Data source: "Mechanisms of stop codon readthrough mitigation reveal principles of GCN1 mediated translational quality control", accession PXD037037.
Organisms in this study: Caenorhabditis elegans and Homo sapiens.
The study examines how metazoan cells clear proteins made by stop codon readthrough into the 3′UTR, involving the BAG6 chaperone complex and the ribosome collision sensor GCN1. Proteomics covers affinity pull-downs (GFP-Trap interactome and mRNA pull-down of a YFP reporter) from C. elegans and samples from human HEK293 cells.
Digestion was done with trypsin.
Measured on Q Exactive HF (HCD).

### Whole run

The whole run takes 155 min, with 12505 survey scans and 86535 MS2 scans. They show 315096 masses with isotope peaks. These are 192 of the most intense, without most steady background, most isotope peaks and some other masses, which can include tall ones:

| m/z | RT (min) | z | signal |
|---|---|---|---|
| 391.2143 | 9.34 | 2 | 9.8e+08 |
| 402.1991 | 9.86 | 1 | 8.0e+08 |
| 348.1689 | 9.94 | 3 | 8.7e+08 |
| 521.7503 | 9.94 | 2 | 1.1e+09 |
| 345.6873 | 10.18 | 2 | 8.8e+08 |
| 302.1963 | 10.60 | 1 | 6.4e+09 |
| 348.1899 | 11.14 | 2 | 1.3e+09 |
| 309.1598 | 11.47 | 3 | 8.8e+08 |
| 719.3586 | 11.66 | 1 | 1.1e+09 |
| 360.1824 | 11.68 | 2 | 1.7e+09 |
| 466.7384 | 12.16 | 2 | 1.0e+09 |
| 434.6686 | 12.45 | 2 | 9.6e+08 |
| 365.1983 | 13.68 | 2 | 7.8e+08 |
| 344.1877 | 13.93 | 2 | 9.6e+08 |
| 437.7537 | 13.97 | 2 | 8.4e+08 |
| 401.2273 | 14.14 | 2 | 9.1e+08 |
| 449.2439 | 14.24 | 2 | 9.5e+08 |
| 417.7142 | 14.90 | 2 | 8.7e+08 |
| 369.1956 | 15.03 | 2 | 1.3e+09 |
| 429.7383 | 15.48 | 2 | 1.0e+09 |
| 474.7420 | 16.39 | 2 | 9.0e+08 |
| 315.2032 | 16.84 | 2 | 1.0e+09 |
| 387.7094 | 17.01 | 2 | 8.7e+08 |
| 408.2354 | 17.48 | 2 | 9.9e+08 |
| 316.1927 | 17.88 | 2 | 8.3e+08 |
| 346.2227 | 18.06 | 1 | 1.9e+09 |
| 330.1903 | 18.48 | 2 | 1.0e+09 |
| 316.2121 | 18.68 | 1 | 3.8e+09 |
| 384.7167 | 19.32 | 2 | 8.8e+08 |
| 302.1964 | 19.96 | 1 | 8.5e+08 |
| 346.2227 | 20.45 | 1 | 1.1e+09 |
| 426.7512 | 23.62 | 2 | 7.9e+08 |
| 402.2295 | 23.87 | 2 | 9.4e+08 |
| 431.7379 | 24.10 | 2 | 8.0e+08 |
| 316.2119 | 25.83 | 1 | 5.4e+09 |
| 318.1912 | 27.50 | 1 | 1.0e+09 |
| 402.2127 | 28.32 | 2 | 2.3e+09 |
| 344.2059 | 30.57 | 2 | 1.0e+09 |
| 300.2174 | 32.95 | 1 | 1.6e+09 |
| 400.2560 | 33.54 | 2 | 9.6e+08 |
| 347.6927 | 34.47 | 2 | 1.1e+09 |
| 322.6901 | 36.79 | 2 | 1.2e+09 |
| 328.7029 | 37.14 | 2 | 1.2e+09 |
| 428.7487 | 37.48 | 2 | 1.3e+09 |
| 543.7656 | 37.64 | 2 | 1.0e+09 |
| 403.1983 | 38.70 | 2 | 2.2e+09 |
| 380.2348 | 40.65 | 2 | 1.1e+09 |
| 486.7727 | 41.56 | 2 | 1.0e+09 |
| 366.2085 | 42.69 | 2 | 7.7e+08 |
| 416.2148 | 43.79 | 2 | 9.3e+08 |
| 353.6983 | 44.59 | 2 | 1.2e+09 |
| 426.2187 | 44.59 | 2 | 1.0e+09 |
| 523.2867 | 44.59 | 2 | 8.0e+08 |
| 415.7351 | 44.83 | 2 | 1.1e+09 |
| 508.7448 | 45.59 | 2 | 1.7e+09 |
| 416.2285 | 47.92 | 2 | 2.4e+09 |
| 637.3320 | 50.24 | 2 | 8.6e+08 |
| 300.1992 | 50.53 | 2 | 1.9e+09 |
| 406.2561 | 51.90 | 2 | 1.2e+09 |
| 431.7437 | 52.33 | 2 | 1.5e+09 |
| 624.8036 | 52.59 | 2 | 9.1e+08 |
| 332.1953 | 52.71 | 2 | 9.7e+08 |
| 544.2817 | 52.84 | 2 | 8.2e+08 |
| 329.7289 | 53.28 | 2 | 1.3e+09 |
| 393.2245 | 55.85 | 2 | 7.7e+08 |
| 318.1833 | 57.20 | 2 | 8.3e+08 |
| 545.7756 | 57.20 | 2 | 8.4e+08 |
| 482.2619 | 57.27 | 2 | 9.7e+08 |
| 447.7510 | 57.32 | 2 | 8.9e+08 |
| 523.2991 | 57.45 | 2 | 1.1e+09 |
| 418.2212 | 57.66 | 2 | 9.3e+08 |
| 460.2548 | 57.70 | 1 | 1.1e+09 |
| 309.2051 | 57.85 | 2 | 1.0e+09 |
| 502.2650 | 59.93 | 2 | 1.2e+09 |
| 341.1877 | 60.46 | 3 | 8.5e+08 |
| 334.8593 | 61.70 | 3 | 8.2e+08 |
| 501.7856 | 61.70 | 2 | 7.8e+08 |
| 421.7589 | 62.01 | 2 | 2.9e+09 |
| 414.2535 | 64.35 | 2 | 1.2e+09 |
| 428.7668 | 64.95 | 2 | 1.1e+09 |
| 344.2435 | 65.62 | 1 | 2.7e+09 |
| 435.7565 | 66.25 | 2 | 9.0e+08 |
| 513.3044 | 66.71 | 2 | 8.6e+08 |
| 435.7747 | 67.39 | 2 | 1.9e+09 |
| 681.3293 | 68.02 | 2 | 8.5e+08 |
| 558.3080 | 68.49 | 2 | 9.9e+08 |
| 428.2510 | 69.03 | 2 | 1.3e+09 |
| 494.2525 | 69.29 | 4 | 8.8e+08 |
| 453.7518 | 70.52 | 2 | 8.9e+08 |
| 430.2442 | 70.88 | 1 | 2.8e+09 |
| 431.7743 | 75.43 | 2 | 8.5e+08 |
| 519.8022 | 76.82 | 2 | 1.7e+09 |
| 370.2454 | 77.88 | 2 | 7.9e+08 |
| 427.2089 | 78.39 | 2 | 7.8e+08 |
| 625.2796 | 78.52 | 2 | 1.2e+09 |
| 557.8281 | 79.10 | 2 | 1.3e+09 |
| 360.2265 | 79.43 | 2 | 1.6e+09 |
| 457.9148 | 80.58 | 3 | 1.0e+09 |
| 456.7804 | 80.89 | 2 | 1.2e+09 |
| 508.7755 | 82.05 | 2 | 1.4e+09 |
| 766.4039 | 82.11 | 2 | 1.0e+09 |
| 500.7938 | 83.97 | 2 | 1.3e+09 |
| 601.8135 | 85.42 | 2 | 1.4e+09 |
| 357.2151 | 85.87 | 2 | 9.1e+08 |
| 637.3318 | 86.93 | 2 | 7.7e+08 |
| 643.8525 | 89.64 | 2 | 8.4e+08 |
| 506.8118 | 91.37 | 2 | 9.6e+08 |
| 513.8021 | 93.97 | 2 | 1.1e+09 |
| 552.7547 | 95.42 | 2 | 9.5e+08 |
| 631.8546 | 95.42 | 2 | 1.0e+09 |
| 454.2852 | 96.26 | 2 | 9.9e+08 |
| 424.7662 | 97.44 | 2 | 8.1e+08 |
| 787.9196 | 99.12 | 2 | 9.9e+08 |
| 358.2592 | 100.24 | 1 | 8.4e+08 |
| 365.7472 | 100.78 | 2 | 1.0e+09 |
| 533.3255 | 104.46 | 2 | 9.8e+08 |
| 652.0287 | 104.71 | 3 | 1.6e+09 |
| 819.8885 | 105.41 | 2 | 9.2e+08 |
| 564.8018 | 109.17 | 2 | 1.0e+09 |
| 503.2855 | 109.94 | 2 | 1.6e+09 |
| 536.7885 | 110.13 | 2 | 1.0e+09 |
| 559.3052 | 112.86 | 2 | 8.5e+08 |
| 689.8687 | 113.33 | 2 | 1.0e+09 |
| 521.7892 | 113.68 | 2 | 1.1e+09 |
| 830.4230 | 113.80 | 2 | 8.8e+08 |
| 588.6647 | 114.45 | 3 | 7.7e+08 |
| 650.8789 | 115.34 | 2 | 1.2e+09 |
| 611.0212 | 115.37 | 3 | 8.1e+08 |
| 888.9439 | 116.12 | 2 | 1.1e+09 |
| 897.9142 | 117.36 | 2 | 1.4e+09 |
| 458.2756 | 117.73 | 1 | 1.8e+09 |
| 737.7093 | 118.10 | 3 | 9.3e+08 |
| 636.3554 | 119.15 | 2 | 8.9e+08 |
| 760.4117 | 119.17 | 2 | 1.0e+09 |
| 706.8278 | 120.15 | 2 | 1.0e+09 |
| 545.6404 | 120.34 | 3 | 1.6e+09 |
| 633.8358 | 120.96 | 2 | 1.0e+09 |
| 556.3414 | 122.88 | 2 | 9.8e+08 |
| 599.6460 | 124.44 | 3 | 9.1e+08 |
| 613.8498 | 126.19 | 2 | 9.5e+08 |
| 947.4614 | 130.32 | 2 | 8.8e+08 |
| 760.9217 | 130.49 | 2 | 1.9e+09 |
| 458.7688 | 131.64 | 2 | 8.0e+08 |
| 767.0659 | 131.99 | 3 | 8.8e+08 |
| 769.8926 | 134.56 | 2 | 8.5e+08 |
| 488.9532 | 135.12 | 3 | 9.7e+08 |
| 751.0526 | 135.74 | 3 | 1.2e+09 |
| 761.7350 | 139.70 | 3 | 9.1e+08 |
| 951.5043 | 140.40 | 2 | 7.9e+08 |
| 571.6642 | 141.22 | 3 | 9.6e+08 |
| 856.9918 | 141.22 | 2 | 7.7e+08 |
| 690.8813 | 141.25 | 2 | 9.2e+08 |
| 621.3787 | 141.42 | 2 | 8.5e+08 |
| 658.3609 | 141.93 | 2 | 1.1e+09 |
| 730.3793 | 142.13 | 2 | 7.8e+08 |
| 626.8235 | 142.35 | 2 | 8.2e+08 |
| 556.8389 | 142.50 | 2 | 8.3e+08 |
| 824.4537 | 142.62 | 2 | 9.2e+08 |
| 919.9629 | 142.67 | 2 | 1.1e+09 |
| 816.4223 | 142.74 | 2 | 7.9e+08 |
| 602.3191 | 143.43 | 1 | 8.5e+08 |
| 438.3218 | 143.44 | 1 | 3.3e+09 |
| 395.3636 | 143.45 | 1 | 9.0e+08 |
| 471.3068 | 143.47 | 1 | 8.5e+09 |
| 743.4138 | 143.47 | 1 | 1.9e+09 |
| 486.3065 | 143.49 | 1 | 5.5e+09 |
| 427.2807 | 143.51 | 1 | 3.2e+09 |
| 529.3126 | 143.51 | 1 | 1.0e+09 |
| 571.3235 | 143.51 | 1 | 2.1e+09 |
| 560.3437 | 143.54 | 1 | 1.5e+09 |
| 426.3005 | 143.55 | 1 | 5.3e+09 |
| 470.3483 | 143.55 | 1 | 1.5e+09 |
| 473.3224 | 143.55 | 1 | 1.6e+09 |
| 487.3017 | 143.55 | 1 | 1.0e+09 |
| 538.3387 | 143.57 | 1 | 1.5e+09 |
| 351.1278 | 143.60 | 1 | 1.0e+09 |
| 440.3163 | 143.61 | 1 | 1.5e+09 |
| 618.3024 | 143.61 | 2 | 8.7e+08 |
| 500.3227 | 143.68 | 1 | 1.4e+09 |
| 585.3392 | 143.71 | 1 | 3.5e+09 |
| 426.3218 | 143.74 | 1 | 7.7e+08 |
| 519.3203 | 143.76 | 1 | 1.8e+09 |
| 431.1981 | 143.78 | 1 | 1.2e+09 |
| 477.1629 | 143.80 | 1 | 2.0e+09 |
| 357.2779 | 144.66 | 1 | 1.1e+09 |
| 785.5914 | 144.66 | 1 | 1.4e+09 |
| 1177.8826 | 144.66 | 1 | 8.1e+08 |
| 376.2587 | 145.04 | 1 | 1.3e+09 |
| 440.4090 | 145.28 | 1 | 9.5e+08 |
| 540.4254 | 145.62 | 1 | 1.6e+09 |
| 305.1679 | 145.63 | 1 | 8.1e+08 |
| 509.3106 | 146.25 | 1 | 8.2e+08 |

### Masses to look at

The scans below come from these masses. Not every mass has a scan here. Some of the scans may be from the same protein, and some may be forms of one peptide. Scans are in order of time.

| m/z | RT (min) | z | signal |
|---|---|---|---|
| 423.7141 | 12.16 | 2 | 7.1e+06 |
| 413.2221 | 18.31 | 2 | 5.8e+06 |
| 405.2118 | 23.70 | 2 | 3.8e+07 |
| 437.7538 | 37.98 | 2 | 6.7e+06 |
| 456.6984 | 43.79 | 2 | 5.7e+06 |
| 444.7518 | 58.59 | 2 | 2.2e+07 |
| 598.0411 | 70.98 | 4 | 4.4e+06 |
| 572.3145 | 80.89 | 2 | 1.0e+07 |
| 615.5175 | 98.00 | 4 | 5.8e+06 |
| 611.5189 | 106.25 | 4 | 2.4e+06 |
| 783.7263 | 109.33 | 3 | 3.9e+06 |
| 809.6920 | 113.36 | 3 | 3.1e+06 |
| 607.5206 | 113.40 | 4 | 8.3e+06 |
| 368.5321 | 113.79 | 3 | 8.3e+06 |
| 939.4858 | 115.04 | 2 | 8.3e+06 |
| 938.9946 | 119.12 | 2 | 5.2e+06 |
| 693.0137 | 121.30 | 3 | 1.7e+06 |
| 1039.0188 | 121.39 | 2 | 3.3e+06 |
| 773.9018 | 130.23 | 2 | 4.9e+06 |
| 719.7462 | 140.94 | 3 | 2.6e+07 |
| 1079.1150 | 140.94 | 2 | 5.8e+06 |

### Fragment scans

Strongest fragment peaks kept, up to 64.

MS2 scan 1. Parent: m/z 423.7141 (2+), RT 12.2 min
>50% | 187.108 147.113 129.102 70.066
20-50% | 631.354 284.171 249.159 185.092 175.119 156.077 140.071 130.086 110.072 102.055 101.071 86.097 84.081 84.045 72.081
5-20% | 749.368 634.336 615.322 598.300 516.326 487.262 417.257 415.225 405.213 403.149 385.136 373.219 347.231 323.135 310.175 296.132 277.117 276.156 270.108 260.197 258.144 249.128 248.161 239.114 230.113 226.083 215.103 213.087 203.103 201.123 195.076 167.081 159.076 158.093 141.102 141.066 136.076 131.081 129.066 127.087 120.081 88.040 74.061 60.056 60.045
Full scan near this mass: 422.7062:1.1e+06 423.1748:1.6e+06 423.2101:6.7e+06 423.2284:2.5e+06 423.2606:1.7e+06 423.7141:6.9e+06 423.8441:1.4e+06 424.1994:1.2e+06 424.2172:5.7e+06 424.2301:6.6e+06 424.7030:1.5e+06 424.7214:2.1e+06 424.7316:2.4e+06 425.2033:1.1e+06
Best match: PDGTEVTK, 99%
Source protein: protein-disulfide reductase (C32D5.8, Q65ZJ7)
Annotated peaks: 70.066 imm P, 72.081 imm V, 74.061 imm T, 84.045 imm E-H2O, 84.081 imm K-NH3, 88.040 imm D, 102.055 imm E, 129.102 y1-H2O+, 130.086 y1-NH3+, 147.113 y1+, 185.092 a2+, 195.076 b2-H2O+, 213.087 b2+, 248.161 y2+, 270.108 b3+, 347.231 y3+, 634.336 y6+, 749.368 y7+

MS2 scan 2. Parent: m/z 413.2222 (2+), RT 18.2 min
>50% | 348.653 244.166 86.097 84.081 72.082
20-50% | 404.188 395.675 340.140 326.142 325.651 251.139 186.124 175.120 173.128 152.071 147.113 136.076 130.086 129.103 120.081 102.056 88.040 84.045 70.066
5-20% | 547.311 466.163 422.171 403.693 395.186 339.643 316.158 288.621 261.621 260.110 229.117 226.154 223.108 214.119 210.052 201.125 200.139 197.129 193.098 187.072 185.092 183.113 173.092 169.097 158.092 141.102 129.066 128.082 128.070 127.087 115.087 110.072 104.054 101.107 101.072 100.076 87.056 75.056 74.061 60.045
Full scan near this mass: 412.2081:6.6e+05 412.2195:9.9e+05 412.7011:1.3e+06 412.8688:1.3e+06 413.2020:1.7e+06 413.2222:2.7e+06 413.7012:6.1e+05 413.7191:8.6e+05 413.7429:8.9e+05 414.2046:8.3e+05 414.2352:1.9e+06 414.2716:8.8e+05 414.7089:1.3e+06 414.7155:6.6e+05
Best match: none found

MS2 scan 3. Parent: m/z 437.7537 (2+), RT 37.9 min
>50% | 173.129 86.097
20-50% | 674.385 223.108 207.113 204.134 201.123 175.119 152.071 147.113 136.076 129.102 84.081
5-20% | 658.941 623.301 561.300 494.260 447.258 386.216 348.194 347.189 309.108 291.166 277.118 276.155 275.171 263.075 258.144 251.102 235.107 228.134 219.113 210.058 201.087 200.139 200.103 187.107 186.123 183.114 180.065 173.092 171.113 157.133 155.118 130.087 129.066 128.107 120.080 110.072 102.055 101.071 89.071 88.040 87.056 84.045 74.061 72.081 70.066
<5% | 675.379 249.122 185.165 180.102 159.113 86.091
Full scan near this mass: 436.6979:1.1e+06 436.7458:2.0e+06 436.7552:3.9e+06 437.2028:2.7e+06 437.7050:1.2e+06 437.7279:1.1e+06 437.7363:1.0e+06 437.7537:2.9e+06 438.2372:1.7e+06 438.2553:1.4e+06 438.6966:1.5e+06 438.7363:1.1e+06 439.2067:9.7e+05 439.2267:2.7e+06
Best match: TVLNVGSGK, 99%
Source protein: Basement membrane proteoglycan (unc-52, Q06561)
Annotated peaks: 72.081 imm V, 74.061 a1+, 84.081 imm K-NH3, 86.097 imm L/I, 87.056 imm N, 129.102 y1-H2O+, 130.087 y1-NH3+, 147.113 y1+, 173.129 a2+, 183.114 b2-H2O+, 186.123 y2-H2O+, 187.107 y2-NH3+, 200.139 internal-LN-CO, 201.123 b2+, 204.134 y2+, 228.134 internal-LN, 291.166 y3+, 447.258 y5+, 561.300 y6+, 674.385 y7+

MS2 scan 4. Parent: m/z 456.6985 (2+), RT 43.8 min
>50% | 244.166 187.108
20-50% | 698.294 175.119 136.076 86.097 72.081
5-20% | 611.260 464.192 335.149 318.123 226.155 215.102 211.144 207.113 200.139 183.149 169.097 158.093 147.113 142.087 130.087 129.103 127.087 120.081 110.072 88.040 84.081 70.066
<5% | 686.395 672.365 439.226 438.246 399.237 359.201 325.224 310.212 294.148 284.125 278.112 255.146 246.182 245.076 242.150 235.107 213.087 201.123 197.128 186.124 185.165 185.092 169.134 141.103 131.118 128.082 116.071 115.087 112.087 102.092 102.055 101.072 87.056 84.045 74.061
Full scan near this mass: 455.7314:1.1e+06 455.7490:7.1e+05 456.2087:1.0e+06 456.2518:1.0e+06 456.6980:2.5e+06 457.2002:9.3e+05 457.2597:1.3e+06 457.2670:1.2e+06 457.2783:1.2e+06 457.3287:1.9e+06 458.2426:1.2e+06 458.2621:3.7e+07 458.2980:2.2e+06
Best match: DVSFEC[Carbamidomethyl]R, 98%
Source protein: Basement membrane proteoglycan (unc-52, Q06561)
Annotated peaks: 72.081 imm V, 84.045 imm E-H2O, 88.040 a1+, 102.055 imm E, 112.087 imm R-NH3, 120.081 imm F, 158.093 y1-NH3+, 175.119 y1+, 187.108 a2+, 207.113 internal-SF-CO, 215.102 b2+, 235.107 internal-SF, 284.125 b3-H2O+, 318.123 y2-NH3+, 335.149 y2+, 464.192 y3+, 611.260 y4+, 698.294 y5+

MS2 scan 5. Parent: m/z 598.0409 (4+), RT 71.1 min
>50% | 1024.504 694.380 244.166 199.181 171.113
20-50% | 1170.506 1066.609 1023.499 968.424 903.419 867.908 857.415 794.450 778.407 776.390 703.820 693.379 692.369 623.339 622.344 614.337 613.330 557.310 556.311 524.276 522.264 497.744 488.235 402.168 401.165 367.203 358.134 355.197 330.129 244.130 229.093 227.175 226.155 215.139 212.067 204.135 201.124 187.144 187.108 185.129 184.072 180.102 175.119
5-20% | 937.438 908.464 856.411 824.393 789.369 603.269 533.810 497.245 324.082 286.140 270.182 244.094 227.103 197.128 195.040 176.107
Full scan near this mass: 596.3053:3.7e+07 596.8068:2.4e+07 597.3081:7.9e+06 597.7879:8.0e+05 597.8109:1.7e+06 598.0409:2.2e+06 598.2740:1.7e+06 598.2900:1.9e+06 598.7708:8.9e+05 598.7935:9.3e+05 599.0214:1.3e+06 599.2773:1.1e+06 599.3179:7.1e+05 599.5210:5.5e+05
Best match: NNEIIASAAVHVHSSANADDEPK, 99%
Source protein: Basement membrane proteoglycan (unc-52, Q06561)
Annotated peaks: 187.108 y3++, 212.067 b2-NH3+, 226.155 y2-H2O+, 229.093 b2+, 244.166 y2+, 355.197 y3-H2O+, 358.134 b3+, 488.235 y4+, 603.269 y5+, 703.820 y13++, 824.393 y16++, 867.908 y17++, 903.419 y18++, 1170.506 y11+

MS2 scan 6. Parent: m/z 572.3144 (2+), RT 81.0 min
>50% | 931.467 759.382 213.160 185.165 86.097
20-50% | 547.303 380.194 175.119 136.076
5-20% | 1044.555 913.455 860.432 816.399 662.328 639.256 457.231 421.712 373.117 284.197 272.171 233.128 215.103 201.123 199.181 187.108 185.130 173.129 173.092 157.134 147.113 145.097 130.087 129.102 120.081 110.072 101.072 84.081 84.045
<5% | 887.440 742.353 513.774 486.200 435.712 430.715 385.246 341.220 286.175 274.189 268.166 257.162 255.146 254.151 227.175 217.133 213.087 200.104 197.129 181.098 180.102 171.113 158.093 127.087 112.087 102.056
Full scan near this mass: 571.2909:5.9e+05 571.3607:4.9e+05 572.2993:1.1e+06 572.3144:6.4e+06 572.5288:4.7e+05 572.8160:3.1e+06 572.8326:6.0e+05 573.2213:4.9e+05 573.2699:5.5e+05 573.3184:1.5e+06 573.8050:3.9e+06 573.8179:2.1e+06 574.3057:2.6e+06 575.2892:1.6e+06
Best match: VLATPDC[Carbamidomethyl]IVR, 99%
Source protein: Basement membrane proteoglycan (unc-52, Q06561)
Annotated peaks: 86.097 imm L/I, 112.087 imm R-NH3, 145.097 internal-AT-CO, 157.134 internal-LA-CO, 158.093 y1-NH3+, 173.092 internal-AT, 175.119 y1+, 185.130 internal-LA, 185.165 a2+, 213.087 internal-PD, 213.160 b2+, 257.162 y2-NH3+, 268.166 internal-LAT-H2O, 274.189 y2+, 284.197 b3+, 286.175 internal-LAT, 373.117 internal-PDC[Carbamidomethyl], 380.194 y6++, 385.246 b4+, 421.712 y7-H2O++, 430.715 y7++, 457.231 y8-H2O++, 486.200 internal-PDC[Carbamidomethyl]I, 513.774 y9-H2O++, 547.303 y4+, 662.328 y5+, 742.353 y6-NH3+, 759.382 y6+, 860.432 y7+, 913.455 y8-H2O+, 931.467 y8+, 1044.555 y9+

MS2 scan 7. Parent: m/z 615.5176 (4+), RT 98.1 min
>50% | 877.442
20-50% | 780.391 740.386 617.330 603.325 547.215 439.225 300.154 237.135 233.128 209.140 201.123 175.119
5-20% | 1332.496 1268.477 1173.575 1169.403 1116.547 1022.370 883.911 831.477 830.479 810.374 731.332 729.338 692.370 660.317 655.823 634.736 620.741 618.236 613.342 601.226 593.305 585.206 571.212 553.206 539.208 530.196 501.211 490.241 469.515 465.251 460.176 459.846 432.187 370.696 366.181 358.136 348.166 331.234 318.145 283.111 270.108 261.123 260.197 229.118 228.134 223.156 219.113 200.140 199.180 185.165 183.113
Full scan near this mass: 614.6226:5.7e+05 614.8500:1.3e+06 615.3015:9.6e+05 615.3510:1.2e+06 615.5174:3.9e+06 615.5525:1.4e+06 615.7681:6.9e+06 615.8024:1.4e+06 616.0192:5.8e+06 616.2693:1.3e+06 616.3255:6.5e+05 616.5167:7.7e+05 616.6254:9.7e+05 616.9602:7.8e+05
Best match: M[Oxidation]YM[Oxidation]SEHGDWYHIPYGNDAIK, 90%
Source protein: protein-disulfide reductase (C32D5.8, Q65ZJ7)
Annotated peaks: 260.197 y2+, 283.111 a2+, 300.154 internal-DAI, 318.145 internal-PYG, 331.234 y3+, 358.136 internal-GNDA, 432.187 internal-PYGN, 439.225 y8++, 547.215 internal-PYGND, 585.206 b9++, 617.330 y6+, 780.391 y7+, 877.442 y8+, 1169.403 b9+, 1268.477 b10-CH4SO+

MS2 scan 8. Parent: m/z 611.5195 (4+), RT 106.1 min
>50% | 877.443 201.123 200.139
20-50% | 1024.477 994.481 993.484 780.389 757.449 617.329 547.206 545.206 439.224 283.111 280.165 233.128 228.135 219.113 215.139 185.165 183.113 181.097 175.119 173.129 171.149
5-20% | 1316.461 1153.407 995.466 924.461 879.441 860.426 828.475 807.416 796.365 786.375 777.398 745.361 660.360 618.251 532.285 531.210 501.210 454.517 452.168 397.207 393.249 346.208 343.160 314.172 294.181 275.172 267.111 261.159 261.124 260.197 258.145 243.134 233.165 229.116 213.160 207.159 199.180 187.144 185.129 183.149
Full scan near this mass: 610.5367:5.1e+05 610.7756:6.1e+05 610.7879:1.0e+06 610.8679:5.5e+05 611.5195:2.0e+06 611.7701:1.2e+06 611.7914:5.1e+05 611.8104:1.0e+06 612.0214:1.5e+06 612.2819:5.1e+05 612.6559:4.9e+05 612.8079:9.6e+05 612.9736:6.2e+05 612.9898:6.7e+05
Relative to scan 7, the neutral mass is about 15.99 Da lighter. Shared peaks include that scan's y2+, y6+, y7+, y8+ and y8++. Shifted by that mass: scan 7's b9+ to 1153.407.
Best match: MYM[Oxidation]SEHGDWYHIPYGNDAIK, 70%; or M[Oxidation]YMSEHGDWYHIPYGNDAIK, 15%
Source protein: protein-disulfide reductase (C32D5.8, Q65ZJ7)
Annotated peaks for the first candidate: 260.197 y2+, 439.224 y8++, 617.329 y6+, 780.389 y7+, 877.443 y8+, 1153.407 b9+, 1316.461 b10+
Likely also present: NIDAFGAWAQK (2+, m/z 610.81): 228.135 b2+, 275.172 y2+, 343.160 b3+, 346.208 y3+, 532.285 y4+, 807.416 y7+, 993.484 y9+

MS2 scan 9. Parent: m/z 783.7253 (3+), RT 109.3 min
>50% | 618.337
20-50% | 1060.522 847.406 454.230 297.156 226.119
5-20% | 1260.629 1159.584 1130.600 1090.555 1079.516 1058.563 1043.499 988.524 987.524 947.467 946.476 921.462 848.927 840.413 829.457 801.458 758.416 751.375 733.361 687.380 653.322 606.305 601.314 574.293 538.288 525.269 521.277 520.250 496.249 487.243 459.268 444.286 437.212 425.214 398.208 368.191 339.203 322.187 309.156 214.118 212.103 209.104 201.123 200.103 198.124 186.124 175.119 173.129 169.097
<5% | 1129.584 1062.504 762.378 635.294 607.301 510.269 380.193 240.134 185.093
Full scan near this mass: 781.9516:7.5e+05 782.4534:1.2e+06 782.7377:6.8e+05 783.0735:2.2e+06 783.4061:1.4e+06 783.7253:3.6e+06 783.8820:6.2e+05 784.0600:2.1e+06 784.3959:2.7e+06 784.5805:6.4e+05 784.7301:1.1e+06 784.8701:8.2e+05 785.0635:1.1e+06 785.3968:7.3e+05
Best match: GAAPQIDPPNQTVNVNDPAQFR, 99%
Source protein: Basement membrane proteoglycan (unc-52, Q06561)
Annotated peaks: 169.097 internal-AP, 173.129 internal-TV-CO, 175.119 y1+, 186.124 internal-VN-CO, 198.124 internal-PQ-CO, 200.103 b3+, 201.123 internal-TV, 212.103 internal-PN, 214.118 internal-VN, 226.119 internal-PQ, 240.134 internal-AAP, 297.156 b4+, 309.156 internal-PPN, 322.187 y2+, 339.203 internal-PQI, 368.191 internal-AAPQ, 425.214 b5+, 437.212 internal-PPNQ, 454.230 internal-PQID, 521.277 y4+, 601.314 y5-NH3+, 618.337 y5+, 653.322 b7+, 733.361 y6+, 840.413 y15-NH3++, 847.406 y7+, 848.927 y15++, 946.476 y8+, 1043.499 y9-NH3+, 1060.522 y9+, 1159.584 y10+, 1260.629 y11+

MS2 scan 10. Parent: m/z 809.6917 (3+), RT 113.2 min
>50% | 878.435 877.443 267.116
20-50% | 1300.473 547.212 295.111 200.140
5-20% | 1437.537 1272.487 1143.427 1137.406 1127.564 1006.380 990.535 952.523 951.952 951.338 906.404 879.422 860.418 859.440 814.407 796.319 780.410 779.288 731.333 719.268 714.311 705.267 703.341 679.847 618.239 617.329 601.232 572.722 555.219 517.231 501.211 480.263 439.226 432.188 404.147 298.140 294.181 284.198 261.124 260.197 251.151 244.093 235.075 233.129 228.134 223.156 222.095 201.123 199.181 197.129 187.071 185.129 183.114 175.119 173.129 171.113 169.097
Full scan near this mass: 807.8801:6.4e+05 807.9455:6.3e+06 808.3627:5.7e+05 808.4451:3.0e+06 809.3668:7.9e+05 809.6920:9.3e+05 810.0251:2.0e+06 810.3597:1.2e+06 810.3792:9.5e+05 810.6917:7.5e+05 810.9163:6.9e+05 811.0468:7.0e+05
Relative to scan 7, this peptide measures about 31.99 Da lighter. The peaks in common include scan 7's y2+, y6+, y8+ and y8++. Moved by the same mass: that scan's b9+ to 1137.406.
Best match: MYMSEHGDWYHIPYGNDAIK, 90%
Source protein: protein-disulfide reductase (C32D5.8, Q65ZJ7)
Annotated peaks: 260.197 y2+, 267.116 a2+, 295.111 b2+, 432.188 internal-PYGN, 439.226 y8++, 547.212 internal-PYGND, 617.329 y6+, 719.268 b11++, 779.288 b6+, 859.440 y8-H2O+, 860.418 y8-NH3+, 877.443 y8+, 951.338 b8+, 990.535 y9+, 1127.564 y10+, 1137.406 b9+, 1272.487 a10+, 1300.473 b10+, 1437.537 b11+

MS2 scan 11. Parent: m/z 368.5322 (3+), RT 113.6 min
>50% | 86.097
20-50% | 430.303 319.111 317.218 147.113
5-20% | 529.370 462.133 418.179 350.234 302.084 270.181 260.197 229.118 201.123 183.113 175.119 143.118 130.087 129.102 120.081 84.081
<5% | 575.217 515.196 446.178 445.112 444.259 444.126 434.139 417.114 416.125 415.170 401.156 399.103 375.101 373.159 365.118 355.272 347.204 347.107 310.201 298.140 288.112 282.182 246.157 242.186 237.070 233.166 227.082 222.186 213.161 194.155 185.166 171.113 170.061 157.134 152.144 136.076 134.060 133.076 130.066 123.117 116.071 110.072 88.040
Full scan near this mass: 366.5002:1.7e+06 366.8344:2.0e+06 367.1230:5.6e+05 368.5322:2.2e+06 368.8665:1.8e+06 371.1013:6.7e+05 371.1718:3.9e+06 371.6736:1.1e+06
Best match: not identified

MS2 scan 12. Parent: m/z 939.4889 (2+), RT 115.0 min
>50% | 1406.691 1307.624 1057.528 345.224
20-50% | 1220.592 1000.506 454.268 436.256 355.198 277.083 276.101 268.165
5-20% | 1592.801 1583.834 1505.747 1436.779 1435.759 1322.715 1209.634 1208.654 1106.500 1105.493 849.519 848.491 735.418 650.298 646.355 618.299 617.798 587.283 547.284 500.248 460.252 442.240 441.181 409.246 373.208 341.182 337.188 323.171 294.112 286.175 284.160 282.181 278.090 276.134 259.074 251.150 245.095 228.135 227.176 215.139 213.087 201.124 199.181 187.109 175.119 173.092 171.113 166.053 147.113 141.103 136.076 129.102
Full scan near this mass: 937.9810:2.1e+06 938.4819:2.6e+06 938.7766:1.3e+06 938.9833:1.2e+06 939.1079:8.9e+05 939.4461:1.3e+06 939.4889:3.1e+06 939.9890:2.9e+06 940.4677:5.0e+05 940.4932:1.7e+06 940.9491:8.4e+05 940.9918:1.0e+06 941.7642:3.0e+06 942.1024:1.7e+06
Best match: ATLSVVSYGPQEVSN[Deamidated]GLR, 99%
Source protein: Basement membrane proteoglycan (unc-52, Q06561)
Annotated peaks: 136.076 imm Y, 171.113 internal-GL, 173.092 b2+, 175.119 y1+, 187.109 internal-SV, 201.124 internal-LS, 215.139 internal-TL, 268.165 b3-H2O+, 286.175 b3+, 345.224 y3+, 355.198 b4-H2O+, 373.208 b4+, 442.240 y4-H2O+, 454.268 b5-H2O+, 460.252 y4+, 547.284 y5+, 646.355 y6+, 1000.506 y9+, 1057.528 y10+, 1220.592 y11+, 1307.624 y12+, 1406.691 y13+, 1592.801 y15+

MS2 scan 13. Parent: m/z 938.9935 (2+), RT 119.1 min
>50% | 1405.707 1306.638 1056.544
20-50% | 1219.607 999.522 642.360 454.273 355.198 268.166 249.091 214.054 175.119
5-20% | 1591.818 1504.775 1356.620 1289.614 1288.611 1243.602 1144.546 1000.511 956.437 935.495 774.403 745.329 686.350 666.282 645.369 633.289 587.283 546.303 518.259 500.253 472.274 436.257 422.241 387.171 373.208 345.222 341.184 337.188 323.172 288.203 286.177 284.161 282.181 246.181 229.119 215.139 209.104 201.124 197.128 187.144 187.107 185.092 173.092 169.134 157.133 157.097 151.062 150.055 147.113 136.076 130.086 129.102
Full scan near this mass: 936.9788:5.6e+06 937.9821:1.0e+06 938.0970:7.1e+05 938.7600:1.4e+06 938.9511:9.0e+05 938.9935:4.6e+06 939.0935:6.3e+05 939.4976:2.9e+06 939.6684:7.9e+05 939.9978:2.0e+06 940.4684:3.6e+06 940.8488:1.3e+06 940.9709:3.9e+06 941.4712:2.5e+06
Compared with scan 12, this peptide measures about 0.99 Da lighter. The peaks in common include that scan's b2+, b3+, b4+, y1+ and y3+. Moved by the same mass: scan 12's y5+ to 546.303, y6+ to 645.369, y9+ to 999.522, y10+ to 1056.544, y11+ to 1219.607.
Best match: ATLSVVSYGPQEVSNGLR, 99%
Source protein: Basement membrane proteoglycan (unc-52, Q06561)
Annotated peaks: 136.076 imm Y, 173.092 b2+, 175.119 y1+, 187.107 internal-SV, 187.144 internal-TL-CO, 197.128 internal-TL-H2O, 201.124 internal-LS, 215.139 internal-TL, 229.119 internal-EV, 268.166 b3-H2O+, 286.177 b3+, 288.203 y2+, 345.222 y3+, 355.198 b4-H2O+, 373.208 b4+, 472.274 b5+, 546.303 y5+, 645.369 y6+, 999.522 y9+, 1056.544 y10+, 1219.607 y11+, 1289.614 y12-NH3+, 1306.638 y12+, 1405.707 y13+, 1504.775 y14+, 1591.818 y15+

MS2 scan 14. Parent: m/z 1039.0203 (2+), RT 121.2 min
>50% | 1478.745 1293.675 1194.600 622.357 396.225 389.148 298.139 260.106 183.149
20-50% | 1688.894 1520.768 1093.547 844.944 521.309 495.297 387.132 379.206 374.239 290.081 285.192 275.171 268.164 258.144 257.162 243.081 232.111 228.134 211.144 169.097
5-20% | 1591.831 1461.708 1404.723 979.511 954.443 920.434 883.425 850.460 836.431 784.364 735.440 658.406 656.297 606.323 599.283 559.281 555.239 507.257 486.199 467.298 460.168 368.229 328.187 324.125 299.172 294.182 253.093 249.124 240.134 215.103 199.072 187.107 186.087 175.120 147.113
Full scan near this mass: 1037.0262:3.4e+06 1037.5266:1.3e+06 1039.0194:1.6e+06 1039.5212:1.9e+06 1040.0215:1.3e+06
Best match: VC[Carbamidomethyl]EPIGQVTNEDITFVQK, 99%
Source protein: Basement membrane proteoglycan (unc-52, Q06561)
Annotated peaks: 147.113 y1+, 183.149 internal-PI-CO, 186.087 internal-GQ, 211.144 internal-PI, 228.134 internal-QV, 232.111 a2+, 249.124 internal-TF, 257.162 y2-H2O+, 258.144 y2-NH3+, 260.106 b2+, 268.164 internal-PIG, 275.171 y2+, 290.081 internal-C[Carbamidomethyl]E, 299.172 internal-IGQ, 374.239 y3+, 387.132 internal-C[Carbamidomethyl]EP, 389.148 b3+, 396.225 internal-PIGQ, 460.168 internal-TNED, 486.199 b4+, 521.309 y4+, 599.283 b5+, 622.357 y5+, 656.297 b6+, 735.440 y6+, 784.364 b7+, 836.431 y15-NH3++, 844.944 y15++, 850.460 y7+, 883.425 b8+, 979.511 y8+, 1093.547 y9+, 1194.600 y10+, 1293.675 y11+, 1461.708 y13-NH3+, 1478.745 y13+, 1591.831 y14+, 1688.894 y15+

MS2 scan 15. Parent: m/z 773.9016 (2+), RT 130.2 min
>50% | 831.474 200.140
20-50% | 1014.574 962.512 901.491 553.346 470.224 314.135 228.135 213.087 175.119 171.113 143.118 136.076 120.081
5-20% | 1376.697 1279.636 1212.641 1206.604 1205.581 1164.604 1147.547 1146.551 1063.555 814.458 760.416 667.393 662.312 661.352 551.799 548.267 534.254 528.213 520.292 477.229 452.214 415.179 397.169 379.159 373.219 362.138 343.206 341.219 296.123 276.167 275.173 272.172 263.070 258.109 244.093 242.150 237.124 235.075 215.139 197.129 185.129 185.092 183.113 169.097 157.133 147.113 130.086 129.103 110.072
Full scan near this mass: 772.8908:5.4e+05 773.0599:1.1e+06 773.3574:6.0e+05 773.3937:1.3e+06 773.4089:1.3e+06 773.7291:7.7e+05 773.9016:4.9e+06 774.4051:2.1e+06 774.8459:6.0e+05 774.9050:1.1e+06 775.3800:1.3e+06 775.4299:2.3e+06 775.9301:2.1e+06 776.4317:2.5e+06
Best match: AVPDTTMPTLFPTR, 99%
Source protein: E3 ubiquitin-protein ligase UBR5 (ubr-5, G5EDT9)
Annotated peaks: 120.081 imm F, 143.118 a2+, 171.113 b2+, 175.119 y1+, 276.167 y2+, 296.123 internal-PDT-H2O, 314.135 internal-PDT, 373.219 y3+, 520.292 y4+, 831.474 y7+, 962.512 y8+, 1063.555 y9+, 1164.604 y10+, 1279.636 y11+, 1376.697 y12+

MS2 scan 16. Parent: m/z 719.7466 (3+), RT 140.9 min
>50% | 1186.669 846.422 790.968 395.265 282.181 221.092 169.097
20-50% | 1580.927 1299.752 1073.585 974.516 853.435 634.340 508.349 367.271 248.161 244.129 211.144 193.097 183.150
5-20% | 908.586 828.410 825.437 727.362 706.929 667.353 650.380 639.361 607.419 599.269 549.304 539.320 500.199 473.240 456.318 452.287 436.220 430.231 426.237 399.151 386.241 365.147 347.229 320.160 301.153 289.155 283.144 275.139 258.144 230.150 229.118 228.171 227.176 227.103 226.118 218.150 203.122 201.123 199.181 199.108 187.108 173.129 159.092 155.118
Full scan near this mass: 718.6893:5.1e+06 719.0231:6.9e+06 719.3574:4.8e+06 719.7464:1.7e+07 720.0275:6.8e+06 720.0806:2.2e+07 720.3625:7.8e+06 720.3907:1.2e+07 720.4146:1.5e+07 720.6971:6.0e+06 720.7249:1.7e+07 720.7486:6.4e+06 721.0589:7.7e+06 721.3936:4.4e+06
Compared with scan 1, this peptide measures about 1310.80 Da heavier. Shared peaks include scan 1's y2+, y3+ and y6+.
Best match: YGVSGIPALIIVKPDGTEVTK, 99%
Source protein: protein-disulfide reductase (C32D5.8, Q65ZJ7)
Annotated peaks: 169.097 internal-PA, 173.129 internal-VT-CO, 183.150 internal-IP-CO, 187.108 internal-VS, 193.097 a2+, 199.181 internal-LI-CO, 201.123 internal-VT, 211.144 internal-IP, 221.092 b2+, 226.118 internal-GVS-H2O, 227.176 internal-LI, 228.171 internal-VK, 229.118 internal-EV, 230.150 y2-H2O+, 244.129 internal-GVS, 248.161 y2+, 258.144 internal-SGI, 282.181 internal-IPA, 301.153 internal-GVSG, 320.160 b3+, 347.229 y3+, 395.265 internal-IPAL, 500.199 internal-PDGTE, 508.349 internal-PALII, 599.269 internal-PDGTEV, 607.419 internal-PALIIV, 634.340 y6+, 650.380 y12++, 706.929 y13++, 828.410 y8-H2O+, 846.422 y8+, 974.516 y9+, 1073.585 y10+, 1186.669 y11+, 1299.752 y12+

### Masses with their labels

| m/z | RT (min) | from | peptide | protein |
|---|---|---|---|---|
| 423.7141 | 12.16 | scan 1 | PDGTEVTK | C32D5.8 |
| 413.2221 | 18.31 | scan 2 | unknown | - |
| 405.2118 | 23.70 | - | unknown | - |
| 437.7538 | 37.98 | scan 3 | TVLNVGSGK | unc-52 |
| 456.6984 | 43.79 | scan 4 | DVSFEC[Carbamidomethyl]R | unc-52 |
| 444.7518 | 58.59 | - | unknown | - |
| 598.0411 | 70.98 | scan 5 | NNEIIASAAVHVHSSANADDEPK | unc-52 |
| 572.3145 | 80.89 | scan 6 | VLATPDC[Carbamidomethyl]IVR | unc-52 |
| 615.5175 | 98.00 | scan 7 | M[Oxidation]YM[Oxidation]SEHGDWYHIPYGNDAIK | C32D5.8 |
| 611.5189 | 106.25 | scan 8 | MYM[Oxidation]SEHGDWYHIPYGNDAIK (site uncertain) | C32D5.8 |
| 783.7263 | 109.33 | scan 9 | GAAPQIDPPNQTVNVNDPAQFR | unc-52 |
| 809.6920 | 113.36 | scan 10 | MYMSEHGDWYHIPYGNDAIK | C32D5.8 |
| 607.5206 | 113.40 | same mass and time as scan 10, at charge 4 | MYMSEHGDWYHIPYGNDAIK | C32D5.8 |
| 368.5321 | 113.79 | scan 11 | unknown | - |
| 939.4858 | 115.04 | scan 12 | ATLSVVSYGPQEVSN[Deamidated]GLR | unc-52 |
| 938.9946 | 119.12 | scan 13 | ATLSVVSYGPQEVSNGLR | unc-52 |
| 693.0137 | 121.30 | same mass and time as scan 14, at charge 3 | VC[Carbamidomethyl]EPIGQVTNEDITFVQK | unc-52 |
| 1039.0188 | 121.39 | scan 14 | VC[Carbamidomethyl]EPIGQVTNEDITFVQK | unc-52 |
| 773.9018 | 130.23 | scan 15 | AVPDTTMPTLFPTR | ubr-5 |
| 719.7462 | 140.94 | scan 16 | YGVSGIPALIIVKPDGTEVTK | C32D5.8 |
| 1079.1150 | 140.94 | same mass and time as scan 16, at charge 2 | YGVSGIPALIIVKPDGTEVTK | C32D5.8 |

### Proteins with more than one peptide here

- Scans 1, 7, 8, 10 and 16: 3 peptides of protein-disulfide reductase (C32D5.8, Q65ZJ7). These scans cover residues 101-120 and 126-146 of its 167 residues.
- Scans 3, 4, 5, 6, 9, 12, 13 and 14: 7 peptides of Basement membrane proteoglycan (unc-52, Q06561). These scans cover residues 61-67, 127-144, 353-362, 1108-1125, 1413-1434, 2152-2174 and 2433-2441 of its 3375 residues.